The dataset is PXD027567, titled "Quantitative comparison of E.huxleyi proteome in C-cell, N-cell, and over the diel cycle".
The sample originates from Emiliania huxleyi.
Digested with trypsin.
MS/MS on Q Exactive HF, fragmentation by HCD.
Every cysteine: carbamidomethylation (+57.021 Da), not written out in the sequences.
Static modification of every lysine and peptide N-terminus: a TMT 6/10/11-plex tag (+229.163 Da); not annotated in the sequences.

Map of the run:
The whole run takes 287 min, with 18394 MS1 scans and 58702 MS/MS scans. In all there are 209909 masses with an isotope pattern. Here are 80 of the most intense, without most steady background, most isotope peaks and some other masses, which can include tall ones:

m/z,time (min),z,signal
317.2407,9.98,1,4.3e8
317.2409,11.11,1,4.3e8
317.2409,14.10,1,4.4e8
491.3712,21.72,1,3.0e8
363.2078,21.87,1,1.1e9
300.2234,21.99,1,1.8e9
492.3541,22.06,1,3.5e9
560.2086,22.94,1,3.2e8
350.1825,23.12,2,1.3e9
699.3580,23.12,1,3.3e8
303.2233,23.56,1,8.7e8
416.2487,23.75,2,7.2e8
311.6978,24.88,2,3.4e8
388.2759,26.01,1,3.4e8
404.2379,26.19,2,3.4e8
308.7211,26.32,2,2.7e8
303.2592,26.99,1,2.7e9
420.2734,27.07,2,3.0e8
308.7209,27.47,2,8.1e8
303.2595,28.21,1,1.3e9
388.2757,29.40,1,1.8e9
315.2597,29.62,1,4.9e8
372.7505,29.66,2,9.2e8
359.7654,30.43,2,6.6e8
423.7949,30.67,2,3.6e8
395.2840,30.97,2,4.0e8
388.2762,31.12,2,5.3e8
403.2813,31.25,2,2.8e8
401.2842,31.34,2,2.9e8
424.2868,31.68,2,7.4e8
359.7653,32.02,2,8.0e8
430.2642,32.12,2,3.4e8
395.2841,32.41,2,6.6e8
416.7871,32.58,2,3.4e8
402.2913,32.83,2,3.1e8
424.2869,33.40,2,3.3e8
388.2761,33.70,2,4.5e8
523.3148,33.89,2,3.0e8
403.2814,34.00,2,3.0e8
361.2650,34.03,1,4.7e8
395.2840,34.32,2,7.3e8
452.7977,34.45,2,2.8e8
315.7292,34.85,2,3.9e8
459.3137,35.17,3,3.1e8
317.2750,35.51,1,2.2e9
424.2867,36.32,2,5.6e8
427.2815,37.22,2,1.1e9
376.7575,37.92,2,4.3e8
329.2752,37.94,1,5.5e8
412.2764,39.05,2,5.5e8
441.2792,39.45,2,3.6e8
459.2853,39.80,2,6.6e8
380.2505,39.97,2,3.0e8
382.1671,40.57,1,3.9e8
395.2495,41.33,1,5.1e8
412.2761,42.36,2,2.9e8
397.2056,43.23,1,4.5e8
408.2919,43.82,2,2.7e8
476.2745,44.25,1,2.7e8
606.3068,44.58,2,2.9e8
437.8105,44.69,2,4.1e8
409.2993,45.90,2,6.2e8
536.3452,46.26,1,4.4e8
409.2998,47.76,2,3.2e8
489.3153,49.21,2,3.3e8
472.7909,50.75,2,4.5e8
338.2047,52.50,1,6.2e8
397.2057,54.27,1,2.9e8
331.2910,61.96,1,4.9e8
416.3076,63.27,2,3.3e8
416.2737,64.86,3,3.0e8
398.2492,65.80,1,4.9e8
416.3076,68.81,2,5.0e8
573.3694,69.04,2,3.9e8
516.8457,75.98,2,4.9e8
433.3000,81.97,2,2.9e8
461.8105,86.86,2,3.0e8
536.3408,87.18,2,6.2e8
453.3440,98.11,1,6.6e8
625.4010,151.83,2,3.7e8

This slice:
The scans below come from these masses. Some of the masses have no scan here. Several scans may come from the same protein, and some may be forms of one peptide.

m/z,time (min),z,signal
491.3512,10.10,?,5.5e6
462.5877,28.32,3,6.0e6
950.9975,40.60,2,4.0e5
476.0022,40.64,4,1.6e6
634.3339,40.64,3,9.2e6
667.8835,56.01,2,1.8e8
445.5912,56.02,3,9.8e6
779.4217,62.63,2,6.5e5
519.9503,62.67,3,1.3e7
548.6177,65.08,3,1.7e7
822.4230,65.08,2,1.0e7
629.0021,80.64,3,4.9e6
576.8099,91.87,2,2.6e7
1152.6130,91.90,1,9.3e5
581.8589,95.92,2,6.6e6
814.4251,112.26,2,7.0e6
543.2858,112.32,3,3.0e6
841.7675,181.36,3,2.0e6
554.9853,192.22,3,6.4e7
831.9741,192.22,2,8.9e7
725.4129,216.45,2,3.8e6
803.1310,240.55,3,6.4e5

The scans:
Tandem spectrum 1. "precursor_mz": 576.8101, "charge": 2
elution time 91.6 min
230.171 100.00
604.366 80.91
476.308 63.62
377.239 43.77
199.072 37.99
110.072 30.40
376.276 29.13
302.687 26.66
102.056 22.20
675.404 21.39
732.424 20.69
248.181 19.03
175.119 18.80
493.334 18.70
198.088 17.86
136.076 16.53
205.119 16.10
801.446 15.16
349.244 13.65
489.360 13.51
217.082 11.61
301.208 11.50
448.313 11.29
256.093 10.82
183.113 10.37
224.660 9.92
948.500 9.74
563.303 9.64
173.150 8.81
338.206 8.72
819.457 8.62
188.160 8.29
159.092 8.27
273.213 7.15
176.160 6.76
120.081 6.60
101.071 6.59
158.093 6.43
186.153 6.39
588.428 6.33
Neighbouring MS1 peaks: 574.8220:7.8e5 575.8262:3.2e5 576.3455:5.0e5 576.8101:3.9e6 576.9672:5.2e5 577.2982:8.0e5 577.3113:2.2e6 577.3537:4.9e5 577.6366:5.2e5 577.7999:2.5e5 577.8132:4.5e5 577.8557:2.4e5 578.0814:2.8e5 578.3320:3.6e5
What each peak is:
m/z 101.071: immonium Q
m/z 102.056: immonium E
m/z 120.081: immonium F
m/z 205.119: y2
m/z 230.171: cleaved tag
m/z 349.244: a1
m/z 377.239: b1
m/z 448.313: a2
m/z 476.308: b2
m/z 604.366: b3
m/z 675.404: b4
m/z 732.424: b5
m/z 801.446: b6-H2O
m/z 819.457: b6
m/z 948.500: b7
Rank 1: FVQAGSEVS [0.99]
Source protein: ATP synthase subunit beta, chloroplastic (atpB, Q4G3C8)

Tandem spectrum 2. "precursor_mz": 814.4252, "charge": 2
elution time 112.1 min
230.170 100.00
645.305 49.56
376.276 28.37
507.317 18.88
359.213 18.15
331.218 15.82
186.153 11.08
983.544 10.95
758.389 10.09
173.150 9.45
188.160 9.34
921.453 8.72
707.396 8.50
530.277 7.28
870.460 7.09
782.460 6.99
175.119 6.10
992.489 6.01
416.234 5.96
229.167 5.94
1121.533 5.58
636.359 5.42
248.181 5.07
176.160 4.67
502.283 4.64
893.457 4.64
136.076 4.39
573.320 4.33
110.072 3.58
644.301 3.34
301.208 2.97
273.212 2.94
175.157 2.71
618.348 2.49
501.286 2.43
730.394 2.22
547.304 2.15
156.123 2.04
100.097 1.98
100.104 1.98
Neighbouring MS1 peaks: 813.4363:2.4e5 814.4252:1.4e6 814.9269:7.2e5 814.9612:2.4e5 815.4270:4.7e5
What each peak is:
m/z 136.076: immonium Y
m/z 230.170: cleaved tag
m/z 331.218: a1
m/z 359.213: b1
m/z 376.276: y1
m/z 416.234: b2
m/z 502.283: a3
m/z 507.317: y2
m/z 530.277: b3
m/z 618.348: y3-H2O
m/z 636.359: y3
m/z 645.305: b4
m/z 707.396: y4
m/z 730.394: a5
m/z 758.389: b5
m/z 870.460: y5
m/z 893.457: a6
m/z 921.453: b6
m/z 983.544: y6
m/z 992.489: b7
m/z 1121.533: b8
Rank 1: EGNDLYAEMK [0.99]
Source protein: ATP synthase subunit beta, chloroplastic (atpB, Q4G3C8)

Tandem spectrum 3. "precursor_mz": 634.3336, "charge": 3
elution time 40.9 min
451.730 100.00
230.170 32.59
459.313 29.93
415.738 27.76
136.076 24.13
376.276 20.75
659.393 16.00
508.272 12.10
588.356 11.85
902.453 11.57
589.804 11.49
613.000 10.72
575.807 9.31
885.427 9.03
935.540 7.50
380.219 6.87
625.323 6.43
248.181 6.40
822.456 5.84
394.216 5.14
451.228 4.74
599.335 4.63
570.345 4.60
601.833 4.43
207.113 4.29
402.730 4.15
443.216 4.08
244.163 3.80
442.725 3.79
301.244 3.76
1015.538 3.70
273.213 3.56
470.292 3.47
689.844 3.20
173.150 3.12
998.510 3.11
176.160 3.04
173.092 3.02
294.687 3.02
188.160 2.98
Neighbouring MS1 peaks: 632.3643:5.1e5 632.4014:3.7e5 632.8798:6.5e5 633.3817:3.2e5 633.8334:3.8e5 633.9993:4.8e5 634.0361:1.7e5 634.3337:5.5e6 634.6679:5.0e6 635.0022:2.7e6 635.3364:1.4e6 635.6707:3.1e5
What each peak is:
m/z 136.076: immonium Y
m/z 230.170: cleaved tag
m/z 244.163: b2++
m/z 376.276: y1
m/z 394.216: b5++
m/z 442.725: b6-H2O++
m/z 443.216: b6-NH3++
m/z 451.730: b6++
m/z 459.313: y2-CH4SO
m/z 470.292: b2-NH3
m/z 508.272: b7++
m/z 588.356: y3-CH4SO
m/z 589.804: b8++
m/z 599.335: b3-NH3
m/z 613.000: precursor-CH4SO+++
m/z 625.323: b9++
m/z 659.393: y4-CH4SO
m/z 689.844: b10++
m/z 822.456: y5-CH4SO
m/z 885.427: b6-NH3
m/z 902.453: b6
m/z 935.540: y6-CH4SO
m/z 998.510: b7-NH3
m/z 1015.538: b7
Rank 1: TREGNDLYAEM(+15.99)K [0.99]
Source protein: ATP synthase subunit beta, chloroplastic (atpB, Q4G3C8)

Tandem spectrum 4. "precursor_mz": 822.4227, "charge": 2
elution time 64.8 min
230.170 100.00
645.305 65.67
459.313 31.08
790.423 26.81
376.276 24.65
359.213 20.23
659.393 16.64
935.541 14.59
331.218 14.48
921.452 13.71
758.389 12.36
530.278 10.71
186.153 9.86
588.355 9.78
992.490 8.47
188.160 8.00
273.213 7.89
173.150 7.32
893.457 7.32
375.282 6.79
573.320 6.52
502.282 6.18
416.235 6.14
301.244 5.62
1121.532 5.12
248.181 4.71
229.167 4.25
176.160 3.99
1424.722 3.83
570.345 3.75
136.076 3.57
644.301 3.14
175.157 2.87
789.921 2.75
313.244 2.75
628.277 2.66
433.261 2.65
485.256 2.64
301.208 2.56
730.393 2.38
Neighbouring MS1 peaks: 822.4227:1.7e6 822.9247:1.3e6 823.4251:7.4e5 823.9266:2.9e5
Compared with scan 2, this peptide measures about 15.99 Da heavier. Shared peaks include that scan's b2, b3, b4, b5, b6, b7, b8 and y1.
What each peak is:
m/z 136.076: immonium Y
m/z 230.170: cleaved tag
m/z 331.218: a1
m/z 359.213: b1
m/z 376.276: y1
m/z 416.235: b2
m/z 459.313: y2-CH4SO
m/z 502.282: a3
m/z 530.278: b3
m/z 588.355: y3-CH4SO
m/z 628.277: b4-NH3
m/z 645.305: b4
m/z 659.393: y4-CH4SO
m/z 730.393: a5
m/z 758.389: b5
m/z 790.423: precursor-CH4SO++
m/z 893.457: a6
m/z 921.452: b6
m/z 935.541: y6-CH4SO
m/z 992.490: b7
m/z 1121.532: b8
Rank 1: EGNDLYAEM(+15.99)K [0.99]
Source protein: ATP synthase subunit beta, chloroplastic (atpB, Q4G3C8)

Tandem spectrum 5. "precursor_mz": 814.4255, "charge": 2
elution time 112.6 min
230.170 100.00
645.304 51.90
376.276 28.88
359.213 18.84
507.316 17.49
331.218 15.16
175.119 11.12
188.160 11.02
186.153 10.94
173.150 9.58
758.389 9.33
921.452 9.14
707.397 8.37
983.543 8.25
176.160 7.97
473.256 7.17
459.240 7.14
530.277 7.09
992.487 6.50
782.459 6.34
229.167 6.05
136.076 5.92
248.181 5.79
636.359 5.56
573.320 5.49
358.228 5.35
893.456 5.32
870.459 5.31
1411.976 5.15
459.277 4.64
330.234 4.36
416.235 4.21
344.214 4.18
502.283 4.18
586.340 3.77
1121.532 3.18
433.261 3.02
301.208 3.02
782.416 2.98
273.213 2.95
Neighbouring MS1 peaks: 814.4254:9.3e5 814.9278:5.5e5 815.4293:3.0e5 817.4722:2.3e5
Same precursor as scan 2. Shared peaks include scan 2's b7, b8, y1, y2, y3, y4, y5 and y6.
What each peak is:
m/z 136.076: immonium Y
m/z 230.170: cleaved tag
m/z 331.218: a1
m/z 359.213: b1
m/z 376.276: y1
m/z 416.235: b2
m/z 502.283: a3
m/z 507.316: y2
m/z 530.277: b3
m/z 636.359: y3
m/z 645.304: b4
m/z 707.397: y4
m/z 758.389: b5
m/z 870.459: y5
m/z 893.456: a6
m/z 921.452: b6
m/z 983.543: y6
m/z 992.487: b7
m/z 1121.532: b8
Rank 1: EGNDLYAEMK [0.99]
Source protein: ATP synthase subunit beta, chloroplastic (atpB, Q4G3C8)

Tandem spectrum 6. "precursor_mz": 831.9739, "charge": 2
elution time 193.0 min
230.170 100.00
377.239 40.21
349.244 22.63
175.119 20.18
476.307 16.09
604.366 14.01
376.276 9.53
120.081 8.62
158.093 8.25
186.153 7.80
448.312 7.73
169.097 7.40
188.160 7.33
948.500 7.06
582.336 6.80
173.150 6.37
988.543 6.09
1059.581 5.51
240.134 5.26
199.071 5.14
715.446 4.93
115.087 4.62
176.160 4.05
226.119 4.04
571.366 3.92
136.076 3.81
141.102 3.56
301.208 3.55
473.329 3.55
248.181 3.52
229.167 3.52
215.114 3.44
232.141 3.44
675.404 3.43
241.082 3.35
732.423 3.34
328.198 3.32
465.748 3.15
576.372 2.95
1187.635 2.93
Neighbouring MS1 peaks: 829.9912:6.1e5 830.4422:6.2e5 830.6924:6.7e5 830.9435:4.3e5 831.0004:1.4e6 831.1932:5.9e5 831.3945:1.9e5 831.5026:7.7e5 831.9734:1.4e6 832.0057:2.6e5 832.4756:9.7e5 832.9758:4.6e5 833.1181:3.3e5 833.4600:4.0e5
Relative to scan 1, this peptide measures about 510.33 Da heavier. Recurring here: scan 1's b1, b2, b3, b4, b5 and b7. Shifted by that mass: that scan's y2 to 715.446 (y7 here).
What each peak is:
m/z 120.081: immonium F
m/z 158.093: y1-NH3
m/z 175.119: y1
m/z 215.114: y2-NH3
m/z 230.170: cleaved tag
m/z 232.141: y2
m/z 328.198: y3-NH3
m/z 349.244: a1
m/z 377.239: b1
m/z 448.312: a2
m/z 476.307: b2
m/z 576.372: a3
m/z 604.366: b3
m/z 675.404: b4
m/z 715.446: y7
m/z 732.423: b5
m/z 948.500: b7
m/z 988.543: y10
m/z 1059.581: y11
m/z 1187.635: y12
Rank 1: FVQAGSEVSALLGR [0.99]
Source protein: ATP synthase subunit beta, chloroplastic (atpB, Q4G3C8)

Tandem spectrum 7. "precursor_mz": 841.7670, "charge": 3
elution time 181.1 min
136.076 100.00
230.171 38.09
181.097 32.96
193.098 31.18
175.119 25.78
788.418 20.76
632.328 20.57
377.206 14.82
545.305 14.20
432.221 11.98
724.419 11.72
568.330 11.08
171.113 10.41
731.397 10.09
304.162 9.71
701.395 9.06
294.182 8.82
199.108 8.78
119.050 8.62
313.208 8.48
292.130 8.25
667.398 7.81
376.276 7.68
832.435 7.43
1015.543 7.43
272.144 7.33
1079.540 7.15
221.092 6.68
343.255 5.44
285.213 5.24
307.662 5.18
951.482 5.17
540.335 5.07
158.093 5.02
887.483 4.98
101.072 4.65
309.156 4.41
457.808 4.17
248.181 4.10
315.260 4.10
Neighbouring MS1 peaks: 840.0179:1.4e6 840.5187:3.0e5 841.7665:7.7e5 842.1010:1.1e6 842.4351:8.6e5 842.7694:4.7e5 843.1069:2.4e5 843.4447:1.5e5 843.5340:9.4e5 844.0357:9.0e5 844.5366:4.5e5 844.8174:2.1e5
What each peak is:
m/z 101.072: immonium Q
m/z 136.076: immonium Y
m/z 158.093: y1-NH3
m/z 171.113: int. AV
m/z 175.119: y1
m/z 181.097: int. PT-H2O
m/z 193.098: int. GY-CO
m/z 199.108: int. PT
m/z 221.092: int. GY
m/z 230.171: cleaved tag
m/z 292.130: int. YQ
m/z 304.162: y2
m/z 377.206: b1
m/z 432.221: y3
m/z 545.305: y4
m/z 568.330: b4-CH4SO
m/z 632.328: b4
m/z 667.398: b5-CH4SO
m/z 701.395: y6
m/z 724.419: b6-CH4SO
m/z 731.397: b5
m/z 788.418: b6
m/z 832.435: y7
m/z 887.483: b7-CH4SO
m/z 951.482: b7
m/z 1015.543: b8-CH4SO
m/z 1079.540: b8
Rank 1: M(+15.99)PSAVGYQPTLATEMGVLQER [0.99]
Source protein: ATP synthase subunit beta, chloroplastic (atpB, Q4G3C8)

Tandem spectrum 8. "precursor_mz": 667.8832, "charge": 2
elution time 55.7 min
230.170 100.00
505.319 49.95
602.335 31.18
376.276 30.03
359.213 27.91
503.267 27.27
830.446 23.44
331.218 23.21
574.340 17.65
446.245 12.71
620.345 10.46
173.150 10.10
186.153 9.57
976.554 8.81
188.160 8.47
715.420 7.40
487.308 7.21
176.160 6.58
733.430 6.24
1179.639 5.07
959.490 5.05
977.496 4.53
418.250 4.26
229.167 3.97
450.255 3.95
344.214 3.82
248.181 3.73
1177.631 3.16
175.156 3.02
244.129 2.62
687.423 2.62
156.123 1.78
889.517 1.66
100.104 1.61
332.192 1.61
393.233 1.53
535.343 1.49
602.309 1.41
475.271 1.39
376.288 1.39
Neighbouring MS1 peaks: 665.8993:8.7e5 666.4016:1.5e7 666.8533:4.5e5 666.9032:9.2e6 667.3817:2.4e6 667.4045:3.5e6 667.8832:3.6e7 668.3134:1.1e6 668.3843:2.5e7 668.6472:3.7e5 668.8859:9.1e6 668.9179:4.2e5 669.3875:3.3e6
What each peak is:
m/z 230.170: cleaved tag
m/z 244.129: int. SGV
m/z 331.218: a1
m/z 359.213: b1
m/z 376.276: y1
m/z 418.250: a2
m/z 446.245: b2
m/z 475.271: a3
m/z 487.308: y2-H2O
m/z 503.267: b3
m/z 505.319: y2
m/z 574.340: a4
m/z 602.335: b4
m/z 620.345: y3
m/z 687.423: a5
m/z 715.420: b5
m/z 733.430: y4
m/z 830.446: b6
m/z 889.517: y6
m/z 959.490: b7
m/z 976.554: y7
Rank 1: ESGVIDEK [0.99]
Source protein: ATP synthase subunit beta, chloroplastic (atpB, Q4G3C8)

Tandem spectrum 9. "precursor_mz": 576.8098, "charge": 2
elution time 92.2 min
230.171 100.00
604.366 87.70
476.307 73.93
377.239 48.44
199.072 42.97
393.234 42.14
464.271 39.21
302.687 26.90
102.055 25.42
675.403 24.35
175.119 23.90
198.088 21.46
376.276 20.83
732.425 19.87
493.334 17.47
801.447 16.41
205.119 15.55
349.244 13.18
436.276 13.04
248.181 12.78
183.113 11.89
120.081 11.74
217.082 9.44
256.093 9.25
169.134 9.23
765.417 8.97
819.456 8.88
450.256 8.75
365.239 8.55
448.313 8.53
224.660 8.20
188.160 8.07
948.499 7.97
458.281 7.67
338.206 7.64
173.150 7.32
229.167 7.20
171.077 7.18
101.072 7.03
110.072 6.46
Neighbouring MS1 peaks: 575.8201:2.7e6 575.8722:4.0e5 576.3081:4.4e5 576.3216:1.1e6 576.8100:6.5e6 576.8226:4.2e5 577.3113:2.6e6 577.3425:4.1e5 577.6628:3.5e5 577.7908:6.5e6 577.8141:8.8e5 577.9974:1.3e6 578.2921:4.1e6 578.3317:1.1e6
Same precursor as scan 1. The peaks in common include that scan's b1, b2, b3, b4, b5, b6, b7 and y2.
What each peak is:
m/z 101.072: immonium Q
m/z 102.055: immonium E
m/z 120.081: immonium F
m/z 205.119: y2
m/z 230.171: cleaved tag
m/z 349.244: a1
m/z 377.239: b1
m/z 448.313: a2
m/z 476.307: b2
m/z 604.366: b3
m/z 675.403: b4
m/z 732.425: b5
m/z 801.447: b6-H2O
m/z 819.456: b6
m/z 948.499: b7
Rank 1: FVQAGSEVS [0.99]
Source protein: ATP synthase subunit beta, chloroplastic (atpB, Q4G3C8)

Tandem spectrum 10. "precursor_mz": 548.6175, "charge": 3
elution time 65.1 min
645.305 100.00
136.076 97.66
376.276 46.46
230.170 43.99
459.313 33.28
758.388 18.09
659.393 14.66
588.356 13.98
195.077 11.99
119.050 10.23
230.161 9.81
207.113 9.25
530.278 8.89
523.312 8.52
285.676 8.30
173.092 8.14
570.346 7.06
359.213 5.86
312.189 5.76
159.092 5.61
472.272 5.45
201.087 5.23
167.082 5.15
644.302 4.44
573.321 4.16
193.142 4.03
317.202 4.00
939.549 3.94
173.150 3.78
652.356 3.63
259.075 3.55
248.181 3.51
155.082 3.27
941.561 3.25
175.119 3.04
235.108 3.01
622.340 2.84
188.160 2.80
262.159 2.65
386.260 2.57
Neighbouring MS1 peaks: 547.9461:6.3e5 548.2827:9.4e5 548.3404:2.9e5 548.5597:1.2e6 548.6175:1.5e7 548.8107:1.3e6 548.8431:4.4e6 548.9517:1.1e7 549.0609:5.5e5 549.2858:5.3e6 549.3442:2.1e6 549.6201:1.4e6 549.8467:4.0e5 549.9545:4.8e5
Same neutral mass as scan 4, in a different charge state and at about the same time. Recurring here: scan 4's b1, b3, b4, b5 and y1.
What each peak is:
m/z 136.076: immonium Y
m/z 173.092: int. AE-CO
m/z 201.087: int. AE
m/z 207.113: int. YA-CO
m/z 230.161: y2-CH4SO++
m/z 230.170: cleaved tag
m/z 235.108: int. YA
m/z 262.159: y2++
m/z 359.213: b1
m/z 376.276: y1
m/z 459.313: y2-CH4SO
m/z 523.312: y2
m/z 530.278: b3
m/z 588.356: y3-CH4SO
m/z 645.305: b4
m/z 652.356: y3
m/z 659.393: y4-CH4SO
m/z 758.388: b5
Rank 1: EGNDLYAEM(+15.99)K [0.99]
Source protein: ATP synthase subunit beta, chloroplastic (atpB, Q4G3C8)

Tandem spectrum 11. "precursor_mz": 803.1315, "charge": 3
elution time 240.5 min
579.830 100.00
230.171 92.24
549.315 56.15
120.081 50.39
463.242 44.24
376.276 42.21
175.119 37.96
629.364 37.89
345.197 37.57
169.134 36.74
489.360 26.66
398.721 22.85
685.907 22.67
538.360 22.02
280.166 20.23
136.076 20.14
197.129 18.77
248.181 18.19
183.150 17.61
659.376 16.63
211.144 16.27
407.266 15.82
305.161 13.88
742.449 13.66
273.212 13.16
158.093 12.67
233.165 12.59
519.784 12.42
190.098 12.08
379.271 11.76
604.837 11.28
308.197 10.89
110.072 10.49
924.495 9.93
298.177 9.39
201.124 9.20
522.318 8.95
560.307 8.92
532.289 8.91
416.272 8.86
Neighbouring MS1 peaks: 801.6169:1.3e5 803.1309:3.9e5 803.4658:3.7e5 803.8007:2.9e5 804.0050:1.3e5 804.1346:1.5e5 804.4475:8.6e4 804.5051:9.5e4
What each peak is:
m/z 120.081: immonium F
m/z 158.093: y1-NH3
m/z 175.119: y1
m/z 230.171: cleaved tag
m/z 305.161: y2-NH3
m/z 345.197: b1
m/z 416.272: a2
m/z 522.318: b5++
m/z 532.289: y4-NH3
m/z 549.315: y4
m/z 579.830: b6++
m/z 629.364: b7++
m/z 685.907: b8++
m/z 742.449: b9++
m/z 924.495: y7
Rank 1: DVNKQDVLLFIDNIFR [0.99]
Source protein: ATP synthase subunit beta, chloroplastic (atpB, Q4G3C8)

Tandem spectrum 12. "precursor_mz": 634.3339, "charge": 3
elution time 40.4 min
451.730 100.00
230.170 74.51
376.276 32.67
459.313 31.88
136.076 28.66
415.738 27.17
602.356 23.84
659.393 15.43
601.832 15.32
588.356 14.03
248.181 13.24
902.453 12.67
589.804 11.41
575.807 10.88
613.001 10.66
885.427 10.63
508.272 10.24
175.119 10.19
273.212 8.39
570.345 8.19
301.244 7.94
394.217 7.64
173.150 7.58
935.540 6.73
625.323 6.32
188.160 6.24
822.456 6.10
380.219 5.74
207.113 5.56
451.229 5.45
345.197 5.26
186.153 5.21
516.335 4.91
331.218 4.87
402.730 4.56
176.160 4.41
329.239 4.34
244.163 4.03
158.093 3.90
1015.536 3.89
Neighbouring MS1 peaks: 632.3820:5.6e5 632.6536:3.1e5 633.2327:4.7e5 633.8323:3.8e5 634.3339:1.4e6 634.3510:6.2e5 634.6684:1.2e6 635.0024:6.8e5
The same precursor as scan 3. Shared peaks include scan 3's b5++, b6, b6++, b7, b7++, b8++, b9++ and y1.
What each peak is:
m/z 136.076: immonium Y
m/z 230.170: cleaved tag
m/z 244.163: b2++
m/z 331.218: b1
m/z 376.276: y1
m/z 394.217: b5++
m/z 451.730: b6++
m/z 459.313: y2-CH4SO
m/z 508.272: b7++
m/z 588.356: y3-CH4SO
m/z 589.804: b8++
m/z 613.001: precursor-CH4SO+++
m/z 625.323: b9++
m/z 659.393: y4-CH4SO
m/z 822.456: y5-CH4SO
m/z 885.427: b6-NH3
m/z 902.453: b6
m/z 935.540: y6-CH4SO
m/z 1015.536: b7
Rank 1: TREGNDLYAEM(+15.99)K [0.99]
Source protein: ATP synthase subunit beta, chloroplastic (atpB, Q4G3C8)

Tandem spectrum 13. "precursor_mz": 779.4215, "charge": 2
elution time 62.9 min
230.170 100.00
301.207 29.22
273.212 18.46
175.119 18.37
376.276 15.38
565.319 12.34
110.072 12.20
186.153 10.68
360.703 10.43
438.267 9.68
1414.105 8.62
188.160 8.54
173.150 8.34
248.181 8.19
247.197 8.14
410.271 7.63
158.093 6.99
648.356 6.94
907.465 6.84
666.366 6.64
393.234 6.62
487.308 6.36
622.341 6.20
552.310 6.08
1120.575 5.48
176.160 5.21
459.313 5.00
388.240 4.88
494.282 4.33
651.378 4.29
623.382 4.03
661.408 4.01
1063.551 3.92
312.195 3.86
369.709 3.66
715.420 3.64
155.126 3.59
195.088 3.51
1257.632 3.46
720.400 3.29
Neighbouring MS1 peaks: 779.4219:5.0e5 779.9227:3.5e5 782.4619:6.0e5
What each peak is:
m/z 110.072: immonium H
m/z 158.093: y1-NH3
m/z 175.119: y1
m/z 230.170: cleaved tag
m/z 273.212: a1
m/z 301.207: b1
m/z 410.271: a2
m/z 438.267: b2
m/z 552.310: b4
m/z 623.382: a5
m/z 651.378: b5
m/z 720.400: b6-H2O
m/z 907.465: y9
m/z 1063.551: y11
m/z 1120.575: y12
m/z 1257.632: y13
Rank 1: AHGGVSVFGGVGER [0.90]
Source protein: ATP synthase subunit beta, chloroplastic (atpB, Q4G3C8)

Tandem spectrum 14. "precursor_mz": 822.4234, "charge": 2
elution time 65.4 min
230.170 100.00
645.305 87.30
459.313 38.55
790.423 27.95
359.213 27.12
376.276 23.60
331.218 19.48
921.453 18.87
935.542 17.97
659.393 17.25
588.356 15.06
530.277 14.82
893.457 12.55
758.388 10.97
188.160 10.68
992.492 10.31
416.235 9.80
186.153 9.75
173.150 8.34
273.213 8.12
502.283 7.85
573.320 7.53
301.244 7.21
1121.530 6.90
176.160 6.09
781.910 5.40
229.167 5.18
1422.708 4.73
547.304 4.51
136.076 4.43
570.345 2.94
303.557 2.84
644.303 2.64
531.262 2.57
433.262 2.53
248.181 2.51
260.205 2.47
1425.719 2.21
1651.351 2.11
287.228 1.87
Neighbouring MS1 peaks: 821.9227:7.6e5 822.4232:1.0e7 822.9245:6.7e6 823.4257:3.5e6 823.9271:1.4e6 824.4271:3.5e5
Same precursor as scan 4. Shared peaks include that scan's b2, b3, b4, b5, b6, b7, b8 and y1.
What each peak is:
m/z 136.076: immonium Y
m/z 230.170: cleaved tag
m/z 331.218: a1
m/z 359.213: b1
m/z 376.276: y1
m/z 416.235: b2
m/z 459.313: y2-CH4SO
m/z 502.283: a3
m/z 530.277: b3
m/z 588.356: y3-CH4SO
m/z 645.305: b4
m/z 659.393: y4-CH4SO
m/z 758.388: b5
m/z 790.423: precursor-CH4SO++
m/z 893.457: a6
m/z 921.453: b6
m/z 935.542: y6-CH4SO
m/z 992.492: b7
m/z 1121.530: b8
Rank 1: EGNDLYAEM(+15.99)K [0.99]
Source protein: ATP synthase subunit beta, chloroplastic (atpB, Q4G3C8)

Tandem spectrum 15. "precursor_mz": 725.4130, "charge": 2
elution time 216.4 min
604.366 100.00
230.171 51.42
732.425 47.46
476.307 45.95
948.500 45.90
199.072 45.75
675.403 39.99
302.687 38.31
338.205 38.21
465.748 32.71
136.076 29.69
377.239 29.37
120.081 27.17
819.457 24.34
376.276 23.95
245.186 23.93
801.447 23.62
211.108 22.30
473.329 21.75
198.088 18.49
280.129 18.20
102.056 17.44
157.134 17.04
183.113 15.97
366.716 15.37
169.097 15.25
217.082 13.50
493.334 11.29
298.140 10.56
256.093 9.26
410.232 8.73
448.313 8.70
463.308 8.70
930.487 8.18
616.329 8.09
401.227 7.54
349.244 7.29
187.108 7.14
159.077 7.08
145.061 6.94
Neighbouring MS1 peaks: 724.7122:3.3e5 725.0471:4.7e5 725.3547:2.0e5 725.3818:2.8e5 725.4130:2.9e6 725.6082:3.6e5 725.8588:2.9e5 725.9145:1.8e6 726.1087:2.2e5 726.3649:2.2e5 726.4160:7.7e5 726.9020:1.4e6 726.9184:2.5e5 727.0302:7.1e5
Relative to scan 6, this peptide measures about 213.12 Da lighter. Shared peaks include scan 6's b1, b2, b3, b4, b5 and b7.
What each peak is:
m/z 102.056: immonium E
m/z 120.081: immonium F
m/z 145.061: int. GS
m/z 159.077: int. SA
m/z 169.097: int. VS-H2O
m/z 187.108: int. VS
m/z 199.072: int. SE-H2O
m/z 217.082: int. SE
m/z 230.171: cleaved tag
m/z 245.186: y2
m/z 349.244: a1
m/z 377.239: b1
m/z 448.313: a2
m/z 476.307: b2
m/z 604.366: b3
m/z 675.403: b4
m/z 732.425: b5
m/z 801.447: b6-H2O
m/z 819.457: b6
m/z 930.487: b7-H2O
m/z 948.500: b7
Rank 1: FVQAGSEVSALL [0.99]
Source protein: ATP synthase subunit beta, chloroplastic (atpB, Q4G3C8)

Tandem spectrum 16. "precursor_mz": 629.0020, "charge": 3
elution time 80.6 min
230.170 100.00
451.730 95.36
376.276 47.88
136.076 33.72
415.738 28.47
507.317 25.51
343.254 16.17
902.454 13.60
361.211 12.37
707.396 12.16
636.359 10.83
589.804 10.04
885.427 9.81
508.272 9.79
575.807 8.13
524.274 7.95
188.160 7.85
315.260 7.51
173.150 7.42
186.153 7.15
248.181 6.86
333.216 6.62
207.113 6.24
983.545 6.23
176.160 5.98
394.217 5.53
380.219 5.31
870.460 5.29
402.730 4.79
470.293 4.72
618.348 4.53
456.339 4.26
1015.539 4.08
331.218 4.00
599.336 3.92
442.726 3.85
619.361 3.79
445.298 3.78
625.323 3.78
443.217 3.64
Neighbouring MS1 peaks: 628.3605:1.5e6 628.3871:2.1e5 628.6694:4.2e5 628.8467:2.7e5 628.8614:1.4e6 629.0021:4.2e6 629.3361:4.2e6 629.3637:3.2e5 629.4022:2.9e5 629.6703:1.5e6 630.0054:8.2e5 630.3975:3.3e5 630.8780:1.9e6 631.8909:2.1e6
Relative to scan 3, this peptide measures about 15.99 Da lighter. The peaks in common include that scan's b5++, b6, b6++, b7, b7++, b8++, b9++ and y1.
What each peak is:
m/z 136.076: immonium Y
m/z 230.170: cleaved tag
m/z 331.218: b1
m/z 376.276: y1
m/z 394.217: b5++
m/z 442.726: b6-H2O++
m/z 443.217: b6-NH3++
m/z 451.730: b6++
m/z 470.293: b2-NH3
m/z 507.317: y2
m/z 508.272: b7++
m/z 589.804: b8++
m/z 599.336: b3-NH3
m/z 618.348: y3-H2O
m/z 625.323: b9++
m/z 636.359: y3
m/z 707.396: y4
m/z 870.460: y5
m/z 885.427: b6-NH3
m/z 902.454: b6
m/z 983.545: y6
m/z 1015.539: b7
Rank 1: TREGNDLYAEMK [0.99]
Source protein: ATP synthase subunit beta, chloroplastic (atpB, Q4G3C8)

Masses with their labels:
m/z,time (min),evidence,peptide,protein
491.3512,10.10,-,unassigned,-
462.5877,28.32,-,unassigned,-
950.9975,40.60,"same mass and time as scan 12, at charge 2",TREGNDLYAEM(+15.99)K,atpB
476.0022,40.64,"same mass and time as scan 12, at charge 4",TREGNDLYAEM(+15.99)K,atpB
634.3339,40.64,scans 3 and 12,TREGNDLYAEM(+15.99)K,atpB
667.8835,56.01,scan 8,ESGVIDEK,atpB
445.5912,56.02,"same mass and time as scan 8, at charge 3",ESGVIDEK,atpB
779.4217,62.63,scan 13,AHGGVSVFGGVGER,atpB
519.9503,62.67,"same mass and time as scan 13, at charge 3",AHGGVSVFGGVGER,atpB
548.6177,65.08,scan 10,EGNDLYAEM(+15.99)K,atpB
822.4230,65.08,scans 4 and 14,EGNDLYAEM(+15.99)K,atpB
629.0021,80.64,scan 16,TREGNDLYAEMK,atpB
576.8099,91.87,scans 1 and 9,FVQAGSEVS,atpB
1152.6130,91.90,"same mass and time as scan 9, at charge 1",FVQAGSEVS,atpB
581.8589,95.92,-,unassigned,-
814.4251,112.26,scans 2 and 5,EGNDLYAEMK,atpB
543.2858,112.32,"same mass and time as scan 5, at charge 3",EGNDLYAEMK,atpB
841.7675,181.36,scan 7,M(+15.99)PSAVGYQPTLATEMGVLQER,atpB
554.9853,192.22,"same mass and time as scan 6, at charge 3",FVQAGSEVSALLGR,atpB
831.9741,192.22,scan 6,FVQAGSEVSALLGR,atpB
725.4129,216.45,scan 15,FVQAGSEVSALL,atpB
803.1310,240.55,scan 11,DVNKQDVLLFIDNIFR,atpB

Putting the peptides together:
- Scans 1, 2, 3, 4, 5, 6, 7, 8, 9, 10, 11, 12, 13, 14, 15 and 16: 9 peptides of ATP synthase subunit beta, chloroplastic (atpB, Q4G3C8). These scans cover residues 175-208 and 245-295 of its 476 residues.